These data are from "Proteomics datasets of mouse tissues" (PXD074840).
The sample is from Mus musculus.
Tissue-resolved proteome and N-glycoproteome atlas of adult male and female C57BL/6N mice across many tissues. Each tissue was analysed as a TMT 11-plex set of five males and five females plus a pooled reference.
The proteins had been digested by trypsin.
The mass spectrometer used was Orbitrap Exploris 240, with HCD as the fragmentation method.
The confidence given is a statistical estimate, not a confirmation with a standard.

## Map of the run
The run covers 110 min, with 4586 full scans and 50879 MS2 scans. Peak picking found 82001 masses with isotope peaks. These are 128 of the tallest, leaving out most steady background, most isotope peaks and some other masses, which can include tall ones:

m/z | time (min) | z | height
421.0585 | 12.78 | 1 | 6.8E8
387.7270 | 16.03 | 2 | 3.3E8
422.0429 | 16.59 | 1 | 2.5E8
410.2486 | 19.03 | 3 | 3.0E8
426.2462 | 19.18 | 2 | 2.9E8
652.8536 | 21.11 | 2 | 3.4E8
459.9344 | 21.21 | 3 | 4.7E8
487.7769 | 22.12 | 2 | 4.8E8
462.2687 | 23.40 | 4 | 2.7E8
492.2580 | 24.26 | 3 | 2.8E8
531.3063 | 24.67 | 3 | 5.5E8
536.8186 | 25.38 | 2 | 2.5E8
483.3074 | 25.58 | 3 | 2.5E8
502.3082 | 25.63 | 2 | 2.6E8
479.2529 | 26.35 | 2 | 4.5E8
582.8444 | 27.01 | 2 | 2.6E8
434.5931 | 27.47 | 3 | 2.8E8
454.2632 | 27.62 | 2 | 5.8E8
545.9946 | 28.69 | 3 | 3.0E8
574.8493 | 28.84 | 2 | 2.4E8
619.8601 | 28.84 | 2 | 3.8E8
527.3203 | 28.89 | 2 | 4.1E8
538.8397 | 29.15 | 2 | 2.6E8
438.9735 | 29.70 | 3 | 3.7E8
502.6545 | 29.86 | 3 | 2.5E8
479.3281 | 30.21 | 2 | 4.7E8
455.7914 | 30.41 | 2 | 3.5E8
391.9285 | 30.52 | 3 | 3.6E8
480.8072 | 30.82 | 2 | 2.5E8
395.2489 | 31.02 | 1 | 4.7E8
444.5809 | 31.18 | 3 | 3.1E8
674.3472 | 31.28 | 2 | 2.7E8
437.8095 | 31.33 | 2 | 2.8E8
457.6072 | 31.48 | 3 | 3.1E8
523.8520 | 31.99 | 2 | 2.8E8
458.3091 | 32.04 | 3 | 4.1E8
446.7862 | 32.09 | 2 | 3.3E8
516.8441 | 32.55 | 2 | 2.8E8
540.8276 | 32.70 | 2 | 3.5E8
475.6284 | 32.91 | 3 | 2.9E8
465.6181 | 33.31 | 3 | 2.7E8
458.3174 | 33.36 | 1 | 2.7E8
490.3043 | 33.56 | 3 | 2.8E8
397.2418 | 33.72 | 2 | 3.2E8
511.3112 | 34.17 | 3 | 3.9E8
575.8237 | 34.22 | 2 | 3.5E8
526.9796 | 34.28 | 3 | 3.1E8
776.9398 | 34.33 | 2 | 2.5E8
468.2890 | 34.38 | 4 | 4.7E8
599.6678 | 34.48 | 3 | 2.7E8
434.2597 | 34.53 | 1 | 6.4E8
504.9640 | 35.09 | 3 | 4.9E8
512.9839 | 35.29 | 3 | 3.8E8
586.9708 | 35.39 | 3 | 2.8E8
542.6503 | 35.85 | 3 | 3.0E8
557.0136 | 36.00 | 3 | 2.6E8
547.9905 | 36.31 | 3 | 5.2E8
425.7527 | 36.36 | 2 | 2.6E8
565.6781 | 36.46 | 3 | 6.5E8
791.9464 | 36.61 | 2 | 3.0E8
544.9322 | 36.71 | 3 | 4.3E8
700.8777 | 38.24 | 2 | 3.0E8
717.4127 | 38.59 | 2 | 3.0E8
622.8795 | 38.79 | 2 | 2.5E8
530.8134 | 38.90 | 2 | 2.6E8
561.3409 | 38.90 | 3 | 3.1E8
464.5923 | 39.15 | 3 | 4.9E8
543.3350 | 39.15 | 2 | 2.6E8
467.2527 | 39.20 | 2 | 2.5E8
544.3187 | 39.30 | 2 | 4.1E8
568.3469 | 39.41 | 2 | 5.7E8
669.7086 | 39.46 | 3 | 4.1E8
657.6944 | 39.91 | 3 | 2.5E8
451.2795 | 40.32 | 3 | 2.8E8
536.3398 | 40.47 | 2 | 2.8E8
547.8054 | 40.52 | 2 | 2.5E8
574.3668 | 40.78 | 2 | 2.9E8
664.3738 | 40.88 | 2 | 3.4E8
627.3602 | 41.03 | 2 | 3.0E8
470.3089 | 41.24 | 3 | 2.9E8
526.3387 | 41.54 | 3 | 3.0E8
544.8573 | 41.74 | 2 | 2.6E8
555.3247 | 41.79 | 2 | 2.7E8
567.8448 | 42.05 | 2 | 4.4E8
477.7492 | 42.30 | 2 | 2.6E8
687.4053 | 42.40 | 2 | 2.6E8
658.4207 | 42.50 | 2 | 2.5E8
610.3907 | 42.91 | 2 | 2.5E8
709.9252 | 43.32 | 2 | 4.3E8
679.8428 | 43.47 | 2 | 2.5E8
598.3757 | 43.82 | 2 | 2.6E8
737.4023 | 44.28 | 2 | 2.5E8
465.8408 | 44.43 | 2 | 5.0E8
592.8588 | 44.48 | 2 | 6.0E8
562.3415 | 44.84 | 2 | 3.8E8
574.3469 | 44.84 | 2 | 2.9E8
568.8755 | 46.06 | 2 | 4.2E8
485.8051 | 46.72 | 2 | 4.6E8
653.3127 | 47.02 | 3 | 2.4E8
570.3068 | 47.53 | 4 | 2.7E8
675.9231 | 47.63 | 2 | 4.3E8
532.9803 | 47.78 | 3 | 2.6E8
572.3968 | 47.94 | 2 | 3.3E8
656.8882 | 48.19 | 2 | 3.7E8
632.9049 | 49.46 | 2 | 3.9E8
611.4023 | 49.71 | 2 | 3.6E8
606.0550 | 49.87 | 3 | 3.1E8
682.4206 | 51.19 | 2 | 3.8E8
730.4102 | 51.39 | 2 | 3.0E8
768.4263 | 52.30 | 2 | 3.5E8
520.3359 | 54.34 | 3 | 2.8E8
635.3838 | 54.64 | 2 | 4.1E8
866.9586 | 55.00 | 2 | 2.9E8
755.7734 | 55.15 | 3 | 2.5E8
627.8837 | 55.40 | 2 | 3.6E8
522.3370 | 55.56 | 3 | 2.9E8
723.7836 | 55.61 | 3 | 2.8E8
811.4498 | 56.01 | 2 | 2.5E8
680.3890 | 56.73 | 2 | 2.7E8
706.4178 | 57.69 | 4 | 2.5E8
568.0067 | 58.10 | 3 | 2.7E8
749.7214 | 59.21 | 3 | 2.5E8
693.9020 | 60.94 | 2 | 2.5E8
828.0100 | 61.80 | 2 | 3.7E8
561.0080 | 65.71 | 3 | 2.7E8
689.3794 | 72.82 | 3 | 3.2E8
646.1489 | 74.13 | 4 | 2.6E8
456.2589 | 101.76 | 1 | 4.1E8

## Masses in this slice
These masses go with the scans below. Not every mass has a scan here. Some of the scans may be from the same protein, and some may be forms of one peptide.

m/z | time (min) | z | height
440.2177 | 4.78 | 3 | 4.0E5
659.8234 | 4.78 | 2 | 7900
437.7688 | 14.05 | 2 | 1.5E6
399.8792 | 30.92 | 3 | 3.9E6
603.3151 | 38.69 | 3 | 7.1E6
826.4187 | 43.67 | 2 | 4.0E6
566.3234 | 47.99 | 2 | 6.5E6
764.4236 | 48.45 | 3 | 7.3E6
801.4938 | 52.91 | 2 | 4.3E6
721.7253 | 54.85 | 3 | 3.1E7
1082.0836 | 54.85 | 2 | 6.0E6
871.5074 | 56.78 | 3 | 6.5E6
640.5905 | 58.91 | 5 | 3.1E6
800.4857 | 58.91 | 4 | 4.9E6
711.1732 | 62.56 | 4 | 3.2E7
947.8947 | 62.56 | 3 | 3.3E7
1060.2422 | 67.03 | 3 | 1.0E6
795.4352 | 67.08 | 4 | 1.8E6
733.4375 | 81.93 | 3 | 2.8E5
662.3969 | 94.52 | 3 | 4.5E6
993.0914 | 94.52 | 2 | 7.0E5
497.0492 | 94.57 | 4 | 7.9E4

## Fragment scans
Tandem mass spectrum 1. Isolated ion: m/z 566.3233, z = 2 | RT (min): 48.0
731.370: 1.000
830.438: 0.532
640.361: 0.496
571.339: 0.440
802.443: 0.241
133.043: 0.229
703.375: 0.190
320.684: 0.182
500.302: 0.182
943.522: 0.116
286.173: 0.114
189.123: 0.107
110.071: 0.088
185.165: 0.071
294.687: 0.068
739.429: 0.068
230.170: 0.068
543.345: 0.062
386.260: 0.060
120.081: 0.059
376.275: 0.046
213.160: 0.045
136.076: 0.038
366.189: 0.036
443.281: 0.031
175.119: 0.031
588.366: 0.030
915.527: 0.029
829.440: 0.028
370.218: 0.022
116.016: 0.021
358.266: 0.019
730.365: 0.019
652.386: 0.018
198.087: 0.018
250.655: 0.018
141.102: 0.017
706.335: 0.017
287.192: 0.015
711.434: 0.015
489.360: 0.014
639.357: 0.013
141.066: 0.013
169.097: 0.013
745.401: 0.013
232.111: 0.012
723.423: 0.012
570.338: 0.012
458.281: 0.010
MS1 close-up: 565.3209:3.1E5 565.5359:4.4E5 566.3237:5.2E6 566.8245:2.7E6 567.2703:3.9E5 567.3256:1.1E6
Proposed sequence: (tmt)-GVGGAC(cam)VLVA (0.99)
Protein: Large ribosomal subunit protein uL15 (Rpl27a, P14115)
Peaks accounted for: 731.370 -> b6, 830.438 -> b7, 571.339 -> b5, 802.443 -> a7, 133.043 -> imm. C(cam), 703.375 -> a6, 500.302 -> b4, 943.522 -> b8, 189.123 -> y2, 185.165 -> int. VL-CO, 230.170 -> cleaved tag, 543.345 -> a5, 386.260 -> b2, 213.160 -> int. VL, 443.281 -> b3, 915.527 -> a8, 358.266 -> a2, 287.192 -> b1

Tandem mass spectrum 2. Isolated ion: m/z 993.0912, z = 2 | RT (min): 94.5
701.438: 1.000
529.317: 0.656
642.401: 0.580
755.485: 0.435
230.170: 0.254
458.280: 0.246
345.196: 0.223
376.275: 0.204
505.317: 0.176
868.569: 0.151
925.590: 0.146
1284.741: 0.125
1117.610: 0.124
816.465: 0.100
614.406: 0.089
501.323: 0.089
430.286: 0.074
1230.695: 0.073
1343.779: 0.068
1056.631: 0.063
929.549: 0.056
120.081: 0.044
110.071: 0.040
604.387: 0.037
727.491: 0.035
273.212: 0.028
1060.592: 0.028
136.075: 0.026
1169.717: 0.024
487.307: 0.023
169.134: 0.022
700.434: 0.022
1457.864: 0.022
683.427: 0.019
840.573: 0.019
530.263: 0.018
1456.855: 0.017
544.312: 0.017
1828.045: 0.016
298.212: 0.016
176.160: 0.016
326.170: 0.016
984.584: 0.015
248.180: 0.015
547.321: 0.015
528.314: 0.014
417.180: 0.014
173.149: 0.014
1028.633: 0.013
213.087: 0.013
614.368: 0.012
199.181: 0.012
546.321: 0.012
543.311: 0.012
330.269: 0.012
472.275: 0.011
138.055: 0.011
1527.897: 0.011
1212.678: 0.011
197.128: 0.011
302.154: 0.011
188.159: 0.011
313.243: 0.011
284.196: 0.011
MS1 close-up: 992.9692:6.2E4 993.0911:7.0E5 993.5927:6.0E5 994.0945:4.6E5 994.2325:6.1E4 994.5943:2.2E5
Proposed sequence: (tmt)-DLAILLGMLDPVEK(tmt) (0.99)
Protein: Peroxiredoxin-6 (Prdx6, O08709)
Peaks accounted for: 701.438 -> y4, 529.317 -> b3, 642.401 -> b4, 755.485 -> b5, 230.170 -> cleaved tag, 458.280 -> b2, 345.196 -> b1, 376.275 -> y1, 505.317 -> y2, 868.569 -> b6, 925.590 -> b7, 1284.741 -> b10, 1117.610 -> y8, 816.465 -> y5, 614.406 -> a4, 501.323 -> a3, 430.286 -> a2, 1230.695 -> y9, 1343.779 -> y10, 1056.631 -> b8, 929.549 -> y6, 604.387 -> y3, 727.491 -> a5, 1060.592 -> y7, 1169.717 -> b9, 487.307 -> y2-H2O, 169.134 -> int. PV-CO, 1457.864 -> y11 isotope, 683.427 -> y4-H2O, 840.573 -> a6, 1456.855 -> y11, 298.212 -> int. LAI, 326.170 -> int. LDP, 984.584 -> precursor-NH3^2+, 417.180 -> int. GMLD, 1028.633 -> a8, 213.087 -> int. DP, 1527.897 -> y12, 1212.678 -> y9-H2O, 197.128 -> int. PV, 302.154 -> int. LGM, 284.196 -> int. LLG

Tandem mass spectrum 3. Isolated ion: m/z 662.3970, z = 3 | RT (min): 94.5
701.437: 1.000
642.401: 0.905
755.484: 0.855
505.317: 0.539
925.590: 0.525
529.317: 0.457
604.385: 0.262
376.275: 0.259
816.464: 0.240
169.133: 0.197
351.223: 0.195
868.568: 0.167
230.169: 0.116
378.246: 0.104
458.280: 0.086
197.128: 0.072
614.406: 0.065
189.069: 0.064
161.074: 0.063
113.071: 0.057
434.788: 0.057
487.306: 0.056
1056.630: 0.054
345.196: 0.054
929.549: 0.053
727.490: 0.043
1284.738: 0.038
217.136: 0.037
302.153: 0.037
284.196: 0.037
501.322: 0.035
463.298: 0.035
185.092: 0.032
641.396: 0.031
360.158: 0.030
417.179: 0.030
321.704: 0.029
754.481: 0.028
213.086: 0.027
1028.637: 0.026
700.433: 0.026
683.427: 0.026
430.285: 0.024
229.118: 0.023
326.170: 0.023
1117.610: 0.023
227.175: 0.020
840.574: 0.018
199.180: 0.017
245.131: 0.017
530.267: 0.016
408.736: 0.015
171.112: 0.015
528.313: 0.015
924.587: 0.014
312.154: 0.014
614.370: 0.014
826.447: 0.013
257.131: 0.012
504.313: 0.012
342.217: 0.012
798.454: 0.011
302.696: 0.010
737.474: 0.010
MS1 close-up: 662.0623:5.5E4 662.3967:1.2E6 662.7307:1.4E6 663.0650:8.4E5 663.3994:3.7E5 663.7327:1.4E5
Same neutral mass as scan 2, at another charge and at about the same time. Recurring here: scan 2's b10, y1, y2, y3, y4, y5, y6 and y8.
Proposed sequence: (tmt)-DLAILLGMLDPVEK(tmt) (0.99)
Protein: Peroxiredoxin-6 (Prdx6, O08709)
Peaks accounted for: 701.437 -> y4, 642.401 -> b4, 755.484 -> b5, 505.317 -> y2, 925.590 -> b7, 529.317 -> b3, 604.385 -> y3, 376.275 -> y1, 816.464 -> y5, 169.133 -> int. PV-CO, 351.223 -> y4^2+, 868.568 -> b6, 230.169 -> cleaved tag, 458.280 -> b2, 197.128 -> int. PV, 614.406 -> a4, 189.069 -> int. GM, 161.074 -> int. GM-CO, 487.306 -> y2-H2O, 1056.630 -> b8, 345.196 -> b1, 929.549 -> y6, 727.490 -> a5, 1284.738 -> b10, 217.136 -> int. ML-CO, 302.153 -> int. LGM, 284.196 -> int. LLG, 501.322 -> a3, 185.092 -> int. DP-CO, 360.158 -> int. MLD, 417.179 -> int. GMLD, 213.086 -> int. DP, 1028.637 -> a8, 683.427 -> y4-H2O, 430.285 -> a2, 229.118 -> int. LD, 326.170 -> int. LDP, 1117.610 -> y8, 227.175 -> int. IL, 840.574 -> a6, 199.180 -> int. IL-CO, 245.131 -> int. ML, 408.736 -> y5^2+, 171.112 -> int. LG, 312.154 -> int. DPV, 342.217 -> y4-H2O^2+, 798.454 -> y5-H2O, 302.696 -> y3^2+, 737.474 -> b5-H2O

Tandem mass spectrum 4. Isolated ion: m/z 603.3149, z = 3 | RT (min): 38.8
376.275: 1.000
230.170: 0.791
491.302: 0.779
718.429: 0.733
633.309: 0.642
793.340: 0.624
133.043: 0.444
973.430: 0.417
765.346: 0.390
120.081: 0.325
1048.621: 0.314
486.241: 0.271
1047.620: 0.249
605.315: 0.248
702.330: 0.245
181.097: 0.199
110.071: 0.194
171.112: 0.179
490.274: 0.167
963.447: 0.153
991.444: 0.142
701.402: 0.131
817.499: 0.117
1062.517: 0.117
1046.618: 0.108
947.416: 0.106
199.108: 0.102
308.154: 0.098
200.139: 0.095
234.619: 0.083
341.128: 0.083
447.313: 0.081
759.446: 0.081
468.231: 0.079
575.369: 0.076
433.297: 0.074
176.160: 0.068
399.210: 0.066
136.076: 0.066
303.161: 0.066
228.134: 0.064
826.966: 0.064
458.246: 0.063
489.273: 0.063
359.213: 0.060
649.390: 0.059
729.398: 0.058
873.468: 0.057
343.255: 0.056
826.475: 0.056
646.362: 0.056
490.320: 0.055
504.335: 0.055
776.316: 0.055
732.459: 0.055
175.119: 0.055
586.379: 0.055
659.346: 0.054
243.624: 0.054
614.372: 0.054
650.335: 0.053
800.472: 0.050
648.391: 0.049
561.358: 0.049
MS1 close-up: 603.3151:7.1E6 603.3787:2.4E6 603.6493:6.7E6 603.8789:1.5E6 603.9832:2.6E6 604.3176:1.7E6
Proposed sequence: RNQSFC(cam)PTVNLDK(tmt) (0.99)
Protein: Large ribosomal subunit protein uL15 (Rpl27a, P14115)
Peaks accounted for: 376.275 -> y1, 230.170 -> cleaved tag, 491.302 -> y2, 718.429 -> y4, 633.309 -> b5, 793.340 -> b6, 133.043 -> imm. C(cam), 973.430 -> b8-H2O, 765.346 -> a6, 120.081 -> imm. F, 486.241 -> b4, 605.315 -> a5, 181.097 -> int. PT-H2O, 171.112 -> int. PT-CO, 963.447 -> a8, 991.444 -> b8, 701.402 -> y4-NH3, 817.499 -> y5, 199.108 -> int. PT, 308.154 -> b5-H2O^2+, 200.139 -> int. NL-CO, 234.619 -> b4-H2O^2+, 468.231 -> b4-H2O, 399.210 -> b3, 228.134 -> int. NL, 458.246 -> a4, 776.316 -> b6-NH3, 586.379 -> y3-H2O, 243.624 -> b4^2+, 800.472 -> y5-NH3

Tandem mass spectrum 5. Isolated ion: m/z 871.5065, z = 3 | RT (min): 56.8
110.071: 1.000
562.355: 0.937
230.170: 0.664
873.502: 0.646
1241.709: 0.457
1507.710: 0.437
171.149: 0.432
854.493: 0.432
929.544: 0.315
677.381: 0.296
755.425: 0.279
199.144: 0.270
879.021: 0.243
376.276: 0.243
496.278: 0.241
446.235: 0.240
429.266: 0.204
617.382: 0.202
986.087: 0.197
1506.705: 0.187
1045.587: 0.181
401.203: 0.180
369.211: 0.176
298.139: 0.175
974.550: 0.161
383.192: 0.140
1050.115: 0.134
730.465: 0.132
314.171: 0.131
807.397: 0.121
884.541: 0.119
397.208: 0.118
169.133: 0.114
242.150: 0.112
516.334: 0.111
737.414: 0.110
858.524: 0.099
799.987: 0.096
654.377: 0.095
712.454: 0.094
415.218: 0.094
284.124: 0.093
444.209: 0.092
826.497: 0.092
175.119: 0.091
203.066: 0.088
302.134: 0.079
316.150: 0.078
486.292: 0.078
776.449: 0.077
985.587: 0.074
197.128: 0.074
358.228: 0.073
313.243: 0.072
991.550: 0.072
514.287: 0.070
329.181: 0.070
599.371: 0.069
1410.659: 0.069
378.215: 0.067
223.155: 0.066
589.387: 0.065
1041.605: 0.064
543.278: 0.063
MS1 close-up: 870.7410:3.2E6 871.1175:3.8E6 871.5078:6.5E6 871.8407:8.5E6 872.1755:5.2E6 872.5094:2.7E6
Proposed sequence: VVDSLQLTGTK(tmt)PVATPVDWK(tmt) (0.99)
Protein: Peroxiredoxin-6 (Prdx6, O08709)
Peaks accounted for: 562.355 -> y2, 230.170 -> cleaved tag, 873.502 -> y5, 1241.709 -> y9, 171.149 -> a2, 929.544 -> y13^2+, 677.381 -> y3, 755.425 -> b7, 199.144 -> b2, 879.021 -> y12^2+, 376.276 -> y1, 496.278 -> b5-H2O, 617.382 -> int. TGTK(tmt), 986.087 -> y14^2+, 1045.587 -> y7, 401.203 -> b4, 369.211 -> int. PVAT, 298.139 -> int. DSL-H2O, 974.550 -> y6, 383.192 -> b4-H2O, 1050.115 -> y15^2+, 314.171 -> b3, 169.133 -> int. PV-CO, 242.150 -> int. LQ, 516.334 -> int. GTK(tmt), 737.414 -> b7-H2O, 799.987 -> y10^2+, 415.218 -> int. VDSL, 284.124 -> int. VDS-H2O, 444.209 -> int. DSLQ, 203.066 -> int. DS, 302.134 -> int. VDS, 316.150 -> int. DSL, 486.292 -> a5, 776.449 -> y4, 197.128 -> int. PV, 514.287 -> b5, 329.181 -> int. SLQ, 1041.605 -> y15-NH3^2+

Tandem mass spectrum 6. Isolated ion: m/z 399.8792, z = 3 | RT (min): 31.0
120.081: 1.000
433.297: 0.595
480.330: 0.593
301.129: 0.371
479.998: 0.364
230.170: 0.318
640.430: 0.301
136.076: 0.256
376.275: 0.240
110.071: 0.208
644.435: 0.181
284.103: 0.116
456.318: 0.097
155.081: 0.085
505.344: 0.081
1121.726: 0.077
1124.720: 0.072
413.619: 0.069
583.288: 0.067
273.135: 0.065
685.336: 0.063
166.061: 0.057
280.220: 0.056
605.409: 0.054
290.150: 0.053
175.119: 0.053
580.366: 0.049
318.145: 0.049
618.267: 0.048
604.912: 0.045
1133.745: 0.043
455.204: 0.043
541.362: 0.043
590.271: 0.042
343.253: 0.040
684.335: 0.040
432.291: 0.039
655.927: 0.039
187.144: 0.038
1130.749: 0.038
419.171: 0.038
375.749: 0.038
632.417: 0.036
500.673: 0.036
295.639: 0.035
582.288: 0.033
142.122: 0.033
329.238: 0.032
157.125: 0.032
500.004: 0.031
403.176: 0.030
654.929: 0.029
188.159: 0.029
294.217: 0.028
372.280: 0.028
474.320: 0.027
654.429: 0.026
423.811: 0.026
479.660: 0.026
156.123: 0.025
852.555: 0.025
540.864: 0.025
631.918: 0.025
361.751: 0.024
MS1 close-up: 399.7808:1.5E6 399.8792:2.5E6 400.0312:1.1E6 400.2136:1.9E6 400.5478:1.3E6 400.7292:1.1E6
Proposed sequence: YHPGYFGK(tmt) (0.98)
Protein: Large ribosomal subunit protein uL15 (Rpl27a, P14115)
Peaks accounted for: 120.081 -> imm. F, 433.297 -> y2, 301.129 -> b2, 230.170 -> cleaved tag, 136.076 -> imm. Y, 376.275 -> y1, 110.071 -> imm. H, 155.081 -> int. PG, 273.135 -> a2, 580.366 -> y3, 318.145 -> int. PGY, 618.267 -> b5, 455.204 -> b4, 590.271 -> a5

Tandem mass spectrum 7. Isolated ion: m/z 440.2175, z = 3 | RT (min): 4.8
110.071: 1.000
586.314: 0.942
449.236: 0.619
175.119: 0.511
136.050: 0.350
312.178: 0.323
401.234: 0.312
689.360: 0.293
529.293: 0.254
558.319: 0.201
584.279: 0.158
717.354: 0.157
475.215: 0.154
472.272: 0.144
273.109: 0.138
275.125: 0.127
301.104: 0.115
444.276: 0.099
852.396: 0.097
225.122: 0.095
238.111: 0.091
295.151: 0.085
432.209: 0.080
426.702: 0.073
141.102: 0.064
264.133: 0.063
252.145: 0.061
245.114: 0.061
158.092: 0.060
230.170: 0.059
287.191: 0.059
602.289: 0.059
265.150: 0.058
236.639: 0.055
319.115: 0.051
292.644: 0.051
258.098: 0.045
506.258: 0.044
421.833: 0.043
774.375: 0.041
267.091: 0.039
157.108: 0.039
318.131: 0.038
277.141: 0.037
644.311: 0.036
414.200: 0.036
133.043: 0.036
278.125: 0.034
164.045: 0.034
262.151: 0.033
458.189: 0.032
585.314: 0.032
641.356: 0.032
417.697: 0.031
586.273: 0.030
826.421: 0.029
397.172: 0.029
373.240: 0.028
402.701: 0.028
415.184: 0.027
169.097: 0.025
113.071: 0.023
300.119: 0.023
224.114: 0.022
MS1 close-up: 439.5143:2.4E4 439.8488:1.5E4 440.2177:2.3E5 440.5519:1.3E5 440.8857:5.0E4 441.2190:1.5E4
Proposed sequence: (tmt)-GNAGGMH(ox)HHR (0.90); alternatively (tmt)-GNAGGM(ox)HHHR (0.05)
The doubt is over which residue is modified.
Protein: Large ribosomal subunit protein uL15 (Rpl27a, P14115)
Peaks accounted for, assuming the first: 110.071 -> imm. H, 586.314 -> b5, 449.236 -> y3, 175.119 -> y1, 312.178 -> y2, 401.234 -> b2, 689.360 -> a6, 529.293 -> b4, 558.319 -> a5, 584.279 -> y4-H2O, 717.354 -> b6, 472.272 -> b3, 275.125 -> int. HH, 444.276 -> a3, 852.396 -> b7-H2O, 225.122 -> y3^2+, 295.151 -> y2-NH3, 432.209 -> y3-NH3, 426.702 -> b7-H2O^2+, 158.092 -> y1-NH3, 230.170 -> cleaved tag, 287.191 -> b1, 602.289 -> y4, 157.108 -> y1-H2O, 373.240 -> a2

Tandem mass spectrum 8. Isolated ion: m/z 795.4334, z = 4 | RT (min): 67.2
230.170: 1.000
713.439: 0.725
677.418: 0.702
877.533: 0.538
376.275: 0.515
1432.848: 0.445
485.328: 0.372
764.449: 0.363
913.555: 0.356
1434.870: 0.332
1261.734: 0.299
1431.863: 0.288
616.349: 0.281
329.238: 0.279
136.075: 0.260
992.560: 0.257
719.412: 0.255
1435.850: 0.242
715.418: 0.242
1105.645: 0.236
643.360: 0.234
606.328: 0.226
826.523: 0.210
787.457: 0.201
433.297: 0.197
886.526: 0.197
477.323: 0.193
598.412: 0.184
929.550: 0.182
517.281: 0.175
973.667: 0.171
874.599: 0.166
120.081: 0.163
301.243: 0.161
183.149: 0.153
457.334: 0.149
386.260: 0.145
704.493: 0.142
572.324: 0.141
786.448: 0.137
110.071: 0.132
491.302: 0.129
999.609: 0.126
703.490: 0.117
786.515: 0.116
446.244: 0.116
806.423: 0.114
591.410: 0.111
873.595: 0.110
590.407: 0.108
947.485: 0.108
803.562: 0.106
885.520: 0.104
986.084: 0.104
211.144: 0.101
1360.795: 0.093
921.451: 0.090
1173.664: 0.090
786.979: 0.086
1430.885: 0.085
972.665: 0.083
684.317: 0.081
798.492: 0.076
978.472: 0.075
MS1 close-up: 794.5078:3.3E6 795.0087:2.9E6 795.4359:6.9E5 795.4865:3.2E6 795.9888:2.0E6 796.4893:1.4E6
Proposed sequence: (tmt)-DINAYN(deam)GETPTEK(tmt)LPFPIIDDK(tmt) (0.99)
Protein: Peroxiredoxin-6 (Prdx6, O08709)
Peaks accounted for: 230.170 -> cleaved tag, 376.275 -> y1, 136.075 -> imm. Y, 719.412 -> y4, 643.360 -> b4, 606.328 -> y3, 929.550 -> y6, 120.081 -> imm. F, 572.324 -> b3, 491.302 -> y2, 806.423 -> b5, 986.084 -> y13^2+, 921.451 -> b6, 1173.664 -> y8, 978.472 -> b7

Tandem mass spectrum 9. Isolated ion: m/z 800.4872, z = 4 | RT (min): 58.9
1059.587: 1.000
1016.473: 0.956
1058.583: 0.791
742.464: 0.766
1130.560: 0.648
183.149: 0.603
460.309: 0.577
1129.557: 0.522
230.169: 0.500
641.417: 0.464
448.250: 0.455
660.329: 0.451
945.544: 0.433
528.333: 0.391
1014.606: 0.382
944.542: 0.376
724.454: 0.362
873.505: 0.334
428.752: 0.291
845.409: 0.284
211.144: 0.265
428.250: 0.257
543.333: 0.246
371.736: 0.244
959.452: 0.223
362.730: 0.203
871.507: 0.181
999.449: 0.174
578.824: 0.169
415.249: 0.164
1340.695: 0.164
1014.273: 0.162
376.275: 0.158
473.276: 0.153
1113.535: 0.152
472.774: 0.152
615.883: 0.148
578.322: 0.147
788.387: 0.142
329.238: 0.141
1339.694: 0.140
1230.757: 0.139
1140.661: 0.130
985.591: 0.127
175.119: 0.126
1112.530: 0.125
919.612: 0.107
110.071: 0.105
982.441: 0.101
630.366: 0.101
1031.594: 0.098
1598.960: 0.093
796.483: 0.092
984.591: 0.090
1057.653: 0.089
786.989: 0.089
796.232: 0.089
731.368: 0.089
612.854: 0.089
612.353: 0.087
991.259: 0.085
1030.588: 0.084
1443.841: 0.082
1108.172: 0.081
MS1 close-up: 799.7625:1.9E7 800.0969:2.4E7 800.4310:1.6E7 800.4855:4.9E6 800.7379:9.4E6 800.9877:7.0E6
Proposed sequence: (tmt)-VVDSLQLTGTK(tmt)PVATPVDWK(tmt)K(tmt) (0.99)
Protein: Peroxiredoxin-6 (Prdx6, O08709)
Peaks accounted for: 460.309 -> y3^2+, 230.169 -> cleaved tag, 543.333 -> b3, 871.507 -> b6, 376.275 -> y1, 615.883 -> y6^2+, 329.238 -> b1, 1230.757 -> y6, 1140.661 -> b18^2+, 919.612 -> y3, 630.366 -> b4, 1598.960 -> y10, 796.483 -> precursor-NH3^4+ isotope, 984.591 -> b7, 1057.653 -> y13^2+, 796.232 -> precursor-NH3^4+, 612.353 -> b4-H2O, 1108.172 -> y14^2+
Looks chimeric with: (tmt)-GQILTMANPIIGNGGAPDTTAR, charge 3, m/z 799.76; its peaks: 175.119 -> y1, 415.249 -> b2, 448.250 -> y4, 528.333 -> b3, 641.417 -> b4, 660.329 -> y6, 731.368 -> y7, 742.464 -> b5, 788.387 -> y8, 845.409 -> y9, 873.505 -> b6, 944.542 -> b7, 959.452 -> y10, 1016.473 -> y11, 1058.583 -> b8, 1129.557 -> y12, 1339.694 -> y14

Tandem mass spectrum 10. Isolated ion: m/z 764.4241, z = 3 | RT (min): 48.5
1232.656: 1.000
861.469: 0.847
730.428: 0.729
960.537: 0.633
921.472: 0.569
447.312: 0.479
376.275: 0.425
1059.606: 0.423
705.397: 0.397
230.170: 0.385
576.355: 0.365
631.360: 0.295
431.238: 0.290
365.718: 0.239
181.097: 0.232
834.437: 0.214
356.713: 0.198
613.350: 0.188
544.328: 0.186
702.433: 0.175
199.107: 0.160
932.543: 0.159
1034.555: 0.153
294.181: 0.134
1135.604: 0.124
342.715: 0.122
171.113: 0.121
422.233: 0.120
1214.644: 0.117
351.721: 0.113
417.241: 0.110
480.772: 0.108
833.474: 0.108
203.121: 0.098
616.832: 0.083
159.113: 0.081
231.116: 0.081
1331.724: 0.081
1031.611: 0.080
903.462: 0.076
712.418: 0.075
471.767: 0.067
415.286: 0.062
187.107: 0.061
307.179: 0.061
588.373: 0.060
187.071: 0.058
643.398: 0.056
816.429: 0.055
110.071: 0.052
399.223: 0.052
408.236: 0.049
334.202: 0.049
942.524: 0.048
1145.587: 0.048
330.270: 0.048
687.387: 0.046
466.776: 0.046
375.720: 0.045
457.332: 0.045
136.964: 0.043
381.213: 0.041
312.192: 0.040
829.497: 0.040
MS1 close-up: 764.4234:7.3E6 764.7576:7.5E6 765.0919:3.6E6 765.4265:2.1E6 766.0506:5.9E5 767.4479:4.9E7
Proposed sequence: K(tmt)GESVMVVPTLSEEEAK(tmt) (0.75); alternatively (tmt)-KGESVMVVPTLSEEEAK(tmt) (0.20)
The doubt is over which residue is modified.
Protein: Peroxiredoxin-6 (Prdx6, O08709)
Peaks accounted for, assuming the first: 1232.656 -> y9, 861.469 -> b6, 730.428 -> b5, 960.537 -> b7, 921.472 -> y6, 447.312 -> y2, 376.275 -> y1, 1059.606 -> b8, 705.397 -> y4, 230.170 -> cleaved tag, 576.355 -> y3, 631.360 -> b4, 431.238 -> b6^2+, 365.718 -> b5^2+, 181.097 -> int. PT-H2O, 834.437 -> y5, 356.713 -> b5-H2O^2+, 613.350 -> b4-H2O, 544.328 -> b3, 702.433 -> a5, 199.107 -> int. PT, 932.543 -> a7, 1034.555 -> y7, 294.181 -> int. PTL-H2O, 1135.604 -> y8, 171.113 -> int. PT-CO, 422.233 -> b6-H2O^2+, 1214.644 -> y9-H2O, 480.772 -> b7^2+, 833.474 -> a6, 203.121 -> int. VM-CO, 616.832 -> y9^2+, 159.113 -> int. SV-CO, 231.116 -> int. VM, 1331.724 -> y10, 1031.611 -> a8, 903.462 -> y6-H2O, 712.418 -> b5-H2O, 471.767 -> b7-H2O^2+, 415.286 -> b2, 187.107 -> int. SV, 307.179 -> b4-H2O^2+, 187.071 -> int. GE, 816.429 -> y5-H2O, 399.223 -> int. PTLS, 942.524 -> b7-H2O, 330.270 -> a1, 687.387 -> y4-H2O, 312.192 -> int. PTL

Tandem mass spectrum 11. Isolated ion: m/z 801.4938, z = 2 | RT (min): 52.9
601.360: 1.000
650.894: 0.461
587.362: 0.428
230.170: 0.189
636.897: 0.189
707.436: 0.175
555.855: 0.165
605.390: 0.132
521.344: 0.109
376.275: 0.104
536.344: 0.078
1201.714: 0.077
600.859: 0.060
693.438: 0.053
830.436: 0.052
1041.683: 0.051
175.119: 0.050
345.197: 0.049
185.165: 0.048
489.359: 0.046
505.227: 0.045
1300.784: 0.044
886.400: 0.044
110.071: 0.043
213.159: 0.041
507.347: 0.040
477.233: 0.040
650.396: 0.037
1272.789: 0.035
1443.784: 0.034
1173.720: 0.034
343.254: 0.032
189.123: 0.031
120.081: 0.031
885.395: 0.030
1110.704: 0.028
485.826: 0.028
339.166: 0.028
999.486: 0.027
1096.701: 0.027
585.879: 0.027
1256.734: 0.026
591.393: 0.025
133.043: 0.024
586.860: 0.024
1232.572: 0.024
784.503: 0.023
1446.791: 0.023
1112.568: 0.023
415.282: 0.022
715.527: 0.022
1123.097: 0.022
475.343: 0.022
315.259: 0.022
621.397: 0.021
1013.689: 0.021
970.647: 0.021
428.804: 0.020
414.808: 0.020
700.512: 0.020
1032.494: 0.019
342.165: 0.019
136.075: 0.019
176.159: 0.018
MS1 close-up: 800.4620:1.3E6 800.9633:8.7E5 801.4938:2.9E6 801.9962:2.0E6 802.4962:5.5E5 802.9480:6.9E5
Against scan 1, this peptide measures about 470.34 Da heavier. The peaks in common include that scan's y2. Moved by the same mass: scan 1's b4 to 970.647 (b6 here), b5 to 1041.683 (b7 here), b6 to 1201.714 (b8 here), b7 to 1300.784 (b9 here).
Proposed sequence: (tmt)-IK(tmt)GVGGAC(cam)VLVA (0.99)
Protein: Large ribosomal subunit protein uL15 (Rpl27a, P14115)
Peaks accounted for: 601.360 -> b8^2+, 650.894 -> b9^2+, 230.170 -> cleaved tag, 707.436 -> b10^2+, 521.344 -> b7^2+, 1201.714 -> b8, 1041.683 -> b7, 185.165 -> int. VL-CO, 1300.784 -> b9, 213.159 -> int. VL, 1272.789 -> a9, 1173.720 -> a8, 343.254 -> b1, 189.123 -> y2, 485.826 -> b6^2+, 133.043 -> imm. C(cam), 315.259 -> a1, 1013.689 -> a7, 970.647 -> b6, 700.512 -> b2

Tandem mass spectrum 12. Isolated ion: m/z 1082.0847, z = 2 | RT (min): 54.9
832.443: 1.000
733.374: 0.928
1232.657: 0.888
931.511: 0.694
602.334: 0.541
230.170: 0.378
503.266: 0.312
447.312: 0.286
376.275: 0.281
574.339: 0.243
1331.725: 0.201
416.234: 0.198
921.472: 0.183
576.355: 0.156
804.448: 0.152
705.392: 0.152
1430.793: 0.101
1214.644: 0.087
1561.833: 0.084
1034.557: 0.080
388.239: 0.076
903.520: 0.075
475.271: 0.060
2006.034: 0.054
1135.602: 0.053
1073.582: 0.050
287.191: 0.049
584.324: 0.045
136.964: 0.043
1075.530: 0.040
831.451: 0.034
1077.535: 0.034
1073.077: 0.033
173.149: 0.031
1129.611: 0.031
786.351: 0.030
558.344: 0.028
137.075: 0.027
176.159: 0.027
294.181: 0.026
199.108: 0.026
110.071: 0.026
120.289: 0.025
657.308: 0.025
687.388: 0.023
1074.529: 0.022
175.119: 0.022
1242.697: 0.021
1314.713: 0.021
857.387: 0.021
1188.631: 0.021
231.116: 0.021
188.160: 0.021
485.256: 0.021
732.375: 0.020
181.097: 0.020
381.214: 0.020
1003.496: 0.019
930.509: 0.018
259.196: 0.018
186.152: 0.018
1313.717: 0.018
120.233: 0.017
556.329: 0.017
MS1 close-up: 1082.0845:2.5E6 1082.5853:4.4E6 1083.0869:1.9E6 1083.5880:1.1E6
Proposed sequence: (tmt)-GESVMVVPTLSEEEAK(tmt) (0.99)
Protein: Peroxiredoxin-6 (Prdx6, O08709)
Peaks accounted for: 832.443 -> b6, 733.374 -> b5, 1232.657 -> y9, 931.511 -> b7, 602.334 -> b4, 230.170 -> cleaved tag, 503.266 -> b3, 447.312 -> y2, 376.275 -> y1, 574.339 -> a4, 1331.725 -> y10, 416.234 -> b2, 921.472 -> y6, 576.355 -> y3, 804.448 -> a6, 705.392 -> y4, 1430.793 -> y11, 1214.644 -> y9-H2O, 1561.833 -> y12, 1034.557 -> y7, 388.239 -> a2, 903.520 -> a7, 475.271 -> a3, 1135.602 -> y8, 1073.582 -> precursor-H2O^2+ isotope, 287.191 -> b1, 584.324 -> b4-H2O, 1073.077 -> precursor-H2O^2+, 1129.611 -> b9, 558.344 -> y3-H2O, 199.108 -> int. PT, 657.308 -> int. PTLSEE, 687.388 -> y4-H2O, 1242.697 -> b10, 1314.713 -> y10-H2O isotope, 231.116 -> int. VM, 485.256 -> b3-H2O, 181.097 -> int. PT-H2O, 259.196 -> a1, 1313.717 -> y10-H2O

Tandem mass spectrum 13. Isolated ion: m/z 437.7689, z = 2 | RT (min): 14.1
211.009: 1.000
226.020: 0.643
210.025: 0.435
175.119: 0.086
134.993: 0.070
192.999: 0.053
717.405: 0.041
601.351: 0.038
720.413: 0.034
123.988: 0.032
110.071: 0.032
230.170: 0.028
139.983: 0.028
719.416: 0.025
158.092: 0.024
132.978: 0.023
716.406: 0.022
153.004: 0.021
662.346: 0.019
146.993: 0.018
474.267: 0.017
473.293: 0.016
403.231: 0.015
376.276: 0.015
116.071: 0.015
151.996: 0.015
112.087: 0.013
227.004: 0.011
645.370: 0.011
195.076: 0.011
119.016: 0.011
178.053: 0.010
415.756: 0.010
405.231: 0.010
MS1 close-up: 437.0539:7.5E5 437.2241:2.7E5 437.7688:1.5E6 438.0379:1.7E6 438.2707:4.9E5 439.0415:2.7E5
Proposed sequence: (tmt)-ATAGAVR (0.90)
Protein: Isoform 3 of Auxilin (Dnajc6, Q80TZ3-3)
Peaks accounted for: 175.119 -> y1, 601.351 -> b5, 230.170 -> cleaved tag, 158.092 -> y1-NH3, 473.293 -> b3, 112.087 -> imm. R-NH3

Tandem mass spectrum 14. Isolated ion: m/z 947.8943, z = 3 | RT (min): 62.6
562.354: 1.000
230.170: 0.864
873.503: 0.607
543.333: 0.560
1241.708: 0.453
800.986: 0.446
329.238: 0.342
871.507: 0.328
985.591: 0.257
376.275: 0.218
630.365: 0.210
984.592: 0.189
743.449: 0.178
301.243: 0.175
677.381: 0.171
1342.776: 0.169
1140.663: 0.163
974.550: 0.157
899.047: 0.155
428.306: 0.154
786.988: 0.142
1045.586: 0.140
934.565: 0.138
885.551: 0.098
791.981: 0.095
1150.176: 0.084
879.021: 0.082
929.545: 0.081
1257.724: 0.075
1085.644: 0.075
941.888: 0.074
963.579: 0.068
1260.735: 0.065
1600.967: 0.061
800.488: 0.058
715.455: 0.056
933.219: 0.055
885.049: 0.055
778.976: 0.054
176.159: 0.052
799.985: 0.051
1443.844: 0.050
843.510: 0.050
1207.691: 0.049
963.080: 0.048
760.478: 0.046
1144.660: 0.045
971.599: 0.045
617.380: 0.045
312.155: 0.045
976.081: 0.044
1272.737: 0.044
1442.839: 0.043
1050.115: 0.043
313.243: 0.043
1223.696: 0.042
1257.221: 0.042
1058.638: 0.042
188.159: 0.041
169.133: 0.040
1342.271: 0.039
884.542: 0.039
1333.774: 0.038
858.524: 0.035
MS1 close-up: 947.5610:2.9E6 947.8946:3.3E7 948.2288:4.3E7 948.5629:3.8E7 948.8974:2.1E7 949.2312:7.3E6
Compared with scan 5, the neutral mass is about 229.16 Da heavier. The peaks in common include that scan's y5, y6, y7, y9, y10^2+, y12^2+, y13^2+ and y15^2+. Shifted by that mass: that scan's b2 to 428.306, b3 to 543.333, b4 to 630.365, b5 to 743.449, b7 to 984.592.
Proposed sequence: (tmt)-VVDSLQLTGTK(tmt)PVATPVDWK(tmt) (0.99)
Protein: Peroxiredoxin-6 (Prdx6, O08709)
Peaks accounted for: 562.354 -> y2, 230.170 -> cleaved tag, 873.503 -> y5, 543.333 -> b3, 1241.708 -> y9, 800.986 -> b11^2+, 329.238 -> b1, 871.507 -> b6, 376.275 -> y1, 630.365 -> b4, 984.592 -> b7, 743.449 -> b5, 301.243 -> a1, 677.381 -> y3, 1140.663 -> b18^2+, 974.550 -> y6, 899.047 -> b13^2+, 428.306 -> b2, 1045.586 -> y7, 934.565 -> b14^2+, 791.981 -> b11-H2O^2+, 1150.176 -> y17^2+, 879.021 -> y12^2+, 929.545 -> y13^2+, 1257.724 -> y19^2+ isotope, 1085.644 -> b8, 941.888 -> precursor-H2O^3+, 1600.967 -> b11, 800.488 -> y10^2+ isotope, 715.455 -> a5, 799.985 -> y10^2+, 843.510 -> a6, 1207.691 -> y18^2+, 1144.660 -> y8, 617.380 -> int. TGTK(tmt), 312.155 -> int. PVD, 976.081 -> b15-H2O^2+, 1050.115 -> y15^2+, 1223.696 -> y9-H2O, 1257.221 -> y19^2+

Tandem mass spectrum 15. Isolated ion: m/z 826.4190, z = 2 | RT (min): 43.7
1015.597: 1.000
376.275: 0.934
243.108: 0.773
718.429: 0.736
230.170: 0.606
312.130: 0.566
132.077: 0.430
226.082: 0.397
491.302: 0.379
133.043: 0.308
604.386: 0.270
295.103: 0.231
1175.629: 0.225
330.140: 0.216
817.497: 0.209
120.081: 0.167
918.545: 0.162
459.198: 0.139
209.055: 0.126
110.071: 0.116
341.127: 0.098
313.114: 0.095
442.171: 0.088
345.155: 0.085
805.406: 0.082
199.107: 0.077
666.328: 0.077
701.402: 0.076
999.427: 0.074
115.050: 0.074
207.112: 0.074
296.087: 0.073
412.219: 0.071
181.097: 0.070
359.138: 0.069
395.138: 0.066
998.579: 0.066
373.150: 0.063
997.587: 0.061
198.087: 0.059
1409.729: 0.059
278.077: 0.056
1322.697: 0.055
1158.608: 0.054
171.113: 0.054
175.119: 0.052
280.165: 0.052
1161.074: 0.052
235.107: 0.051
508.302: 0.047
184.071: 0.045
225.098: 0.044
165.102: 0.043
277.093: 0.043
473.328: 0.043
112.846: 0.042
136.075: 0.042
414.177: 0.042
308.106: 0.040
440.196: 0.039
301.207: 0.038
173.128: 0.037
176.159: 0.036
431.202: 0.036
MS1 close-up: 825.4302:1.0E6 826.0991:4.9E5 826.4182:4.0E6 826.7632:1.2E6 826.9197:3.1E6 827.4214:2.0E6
Compared with scan 4, the neutral mass is about 156.10 Da lighter. The peaks in common include scan 4's y1, y2, y4 and y5. Shifted by that mass: that scan's b3 to 243.108 (b2 here), b4 to 330.140 (b3 here).
Proposed sequence: NQSFC(cam)PTVNLDK(tmt) (0.99)
Protein: Large ribosomal subunit protein uL15 (Rpl27a, P14115)
Peaks accounted for: 1015.597 -> y7, 376.275 -> y1, 243.108 -> b2, 718.429 -> y4, 230.170 -> cleaved tag, 312.130 -> b3-H2O, 226.082 -> b2-NH3, 491.302 -> y2, 133.043 -> imm. C(cam), 604.386 -> y3, 1175.629 -> y8, 330.140 -> b3, 817.497 -> y5, 120.081 -> imm. F, 918.545 -> y6, 459.198 -> b4-H2O, 341.127 -> int. C(cam)PT-H2O, 313.114 -> b3-NH3, 199.107 -> int. PT, 701.402 -> y4-NH3, 207.112 -> int. SF-CO, 412.219 -> int. PTVN, 181.097 -> int. PT-H2O, 359.138 -> int. C(cam)PT, 395.138 -> int. SFC(cam), 998.579 -> y7-NH3, 997.587 -> y7-H2O, 1409.729 -> y10, 1322.697 -> y9, 1158.608 -> y8-NH3, 171.113 -> int. PT-CO, 235.107 -> int. SF, 508.302 -> y7^2+, 225.098 -> b2-H2O, 308.106 -> int. FC(cam)

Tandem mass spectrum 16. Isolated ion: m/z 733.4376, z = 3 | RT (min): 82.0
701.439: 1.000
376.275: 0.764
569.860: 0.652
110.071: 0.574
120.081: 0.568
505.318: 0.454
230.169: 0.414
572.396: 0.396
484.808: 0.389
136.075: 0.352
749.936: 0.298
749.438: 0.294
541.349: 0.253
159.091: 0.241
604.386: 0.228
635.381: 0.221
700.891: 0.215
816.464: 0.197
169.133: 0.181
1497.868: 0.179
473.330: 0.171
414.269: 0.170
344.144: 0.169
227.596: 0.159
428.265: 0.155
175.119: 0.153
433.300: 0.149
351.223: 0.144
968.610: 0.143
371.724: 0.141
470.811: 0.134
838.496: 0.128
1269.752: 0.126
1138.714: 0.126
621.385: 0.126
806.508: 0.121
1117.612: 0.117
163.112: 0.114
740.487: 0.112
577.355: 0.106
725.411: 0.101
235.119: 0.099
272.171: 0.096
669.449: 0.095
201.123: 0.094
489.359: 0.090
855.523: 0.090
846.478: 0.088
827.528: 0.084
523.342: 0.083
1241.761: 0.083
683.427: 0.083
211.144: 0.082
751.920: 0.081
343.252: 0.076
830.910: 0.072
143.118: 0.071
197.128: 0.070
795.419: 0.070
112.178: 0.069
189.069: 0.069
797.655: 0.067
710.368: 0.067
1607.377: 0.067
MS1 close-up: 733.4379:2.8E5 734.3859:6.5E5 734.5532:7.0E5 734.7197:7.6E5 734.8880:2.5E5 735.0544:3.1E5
Against scan 3, this peptide measures about 213.12 Da heavier. The peaks in common include scan 3's y1, y2, y3, y4, y4^2+, y5 and y8. Shifted by that mass: scan 3's b4 to 855.523 (b6 here), b5 to 968.610 (b7 here), b7 to 1138.714 (b9 here), b8 to 1269.752 (b10 here), b10 to 1497.868 (b12 here).
Proposed sequence: (tmt)-GRDLAILLGMLDPVEK(tmt) (0.99)
Protein: Peroxiredoxin-6 (Prdx6, O08709)
Peaks accounted for: 701.439 -> y4, 376.275 -> y1, 569.860 -> b9^2+, 505.318 -> y2, 230.169 -> cleaved tag, 484.808 -> b7^2+, 749.936 -> b12^2+ isotope, 749.438 -> b12^2+, 541.349 -> b8^2+, 604.386 -> y3, 635.381 -> b10^2+, 816.464 -> y5, 169.133 -> int. PV-CO, 1497.868 -> b12, 428.265 -> b6^2+, 351.223 -> y4^2+, 968.610 -> b7, 371.724 -> b5^2+, 838.496 -> b6-NH3, 1269.752 -> b10, 1138.714 -> b9, 1117.612 -> y8, 725.411 -> b5-NH3, 855.523 -> b6, 827.528 -> a6, 1241.761 -> a10, 683.427 -> y4-H2O, 197.128 -> int. PV, 189.069 -> int. GM

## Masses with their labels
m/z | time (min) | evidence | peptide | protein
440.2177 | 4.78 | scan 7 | (tmt)-GNAGGMH(ox)HHR (site uncertain) | Rpl27a
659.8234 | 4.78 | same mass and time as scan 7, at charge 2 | (tmt)-GNAGGMH(ox)HHR (site uncertain) | Rpl27a
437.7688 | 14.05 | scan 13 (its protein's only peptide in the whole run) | (tmt)-ATAGAVR | Dnajc6 (rests on one peptide)
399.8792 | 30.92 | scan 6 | YHPGYFGK(tmt) | Rpl27a
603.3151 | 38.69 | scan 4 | RNQSFC(cam)PTVNLDK(tmt) | Rpl27a
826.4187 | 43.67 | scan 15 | NQSFC(cam)PTVNLDK(tmt) | Rpl27a
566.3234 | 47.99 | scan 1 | (tmt)-GVGGAC(cam)VLVA | Rpl27a
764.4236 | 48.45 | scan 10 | K(tmt)GESVMVVPTLSEEEAK(tmt) (site uncertain) | Prdx6
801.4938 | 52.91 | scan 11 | (tmt)-IK(tmt)GVGGAC(cam)VLVA | Rpl27a
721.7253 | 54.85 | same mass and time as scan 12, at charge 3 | (tmt)-GESVMVVPTLSEEEAK(tmt) | Prdx6
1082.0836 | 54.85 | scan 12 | (tmt)-GESVMVVPTLSEEEAK(tmt) | Prdx6
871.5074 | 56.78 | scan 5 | VVDSLQLTGTK(tmt)PVATPVDWK(tmt) | Prdx6
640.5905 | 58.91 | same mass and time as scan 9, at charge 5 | (tmt)-VVDSLQLTGTK(tmt)PVATPVDWK(tmt)K(tmt) | Prdx6
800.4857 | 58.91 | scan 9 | (tmt)-VVDSLQLTGTK(tmt)PVATPVDWK(tmt)K(tmt) | Prdx6
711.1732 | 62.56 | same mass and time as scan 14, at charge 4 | (tmt)-VVDSLQLTGTK(tmt)PVATPVDWK(tmt) | Prdx6
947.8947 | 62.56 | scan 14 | (tmt)-VVDSLQLTGTK(tmt)PVATPVDWK(tmt) | Prdx6
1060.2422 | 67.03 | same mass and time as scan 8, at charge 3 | (tmt)-DINAYN(deam)GETPTEK(tmt)LPFPIIDDK(tmt) | Prdx6
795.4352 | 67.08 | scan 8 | (tmt)-DINAYN(deam)GETPTEK(tmt)LPFPIIDDK(tmt) | Prdx6
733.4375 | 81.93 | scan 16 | (tmt)-GRDLAILLGMLDPVEK(tmt) | Prdx6
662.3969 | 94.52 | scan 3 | (tmt)-DLAILLGMLDPVEK(tmt) | Prdx6
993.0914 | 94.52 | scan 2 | (tmt)-DLAILLGMLDPVEK(tmt) | Prdx6
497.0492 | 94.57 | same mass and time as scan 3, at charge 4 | (tmt)-DLAILLGMLDPVEK(tmt) | Prdx6

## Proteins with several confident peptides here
- Scans 1, 4, 6, 7, 11 and 15: 6 peptides of Large ribosomal subunit protein uL15 (Rpl27a, P14115). These scans cover residues 33-42, 48-55, 65-77 and 137-148 of its 148 residues.
- Scans 2, 3, 5, 8, 9, 10, 12, 14 and 16: 7 peptides of Peroxiredoxin-6 (Prdx6, O08709). These scans cover residues 85-122 and 163-199 of its 224 residues.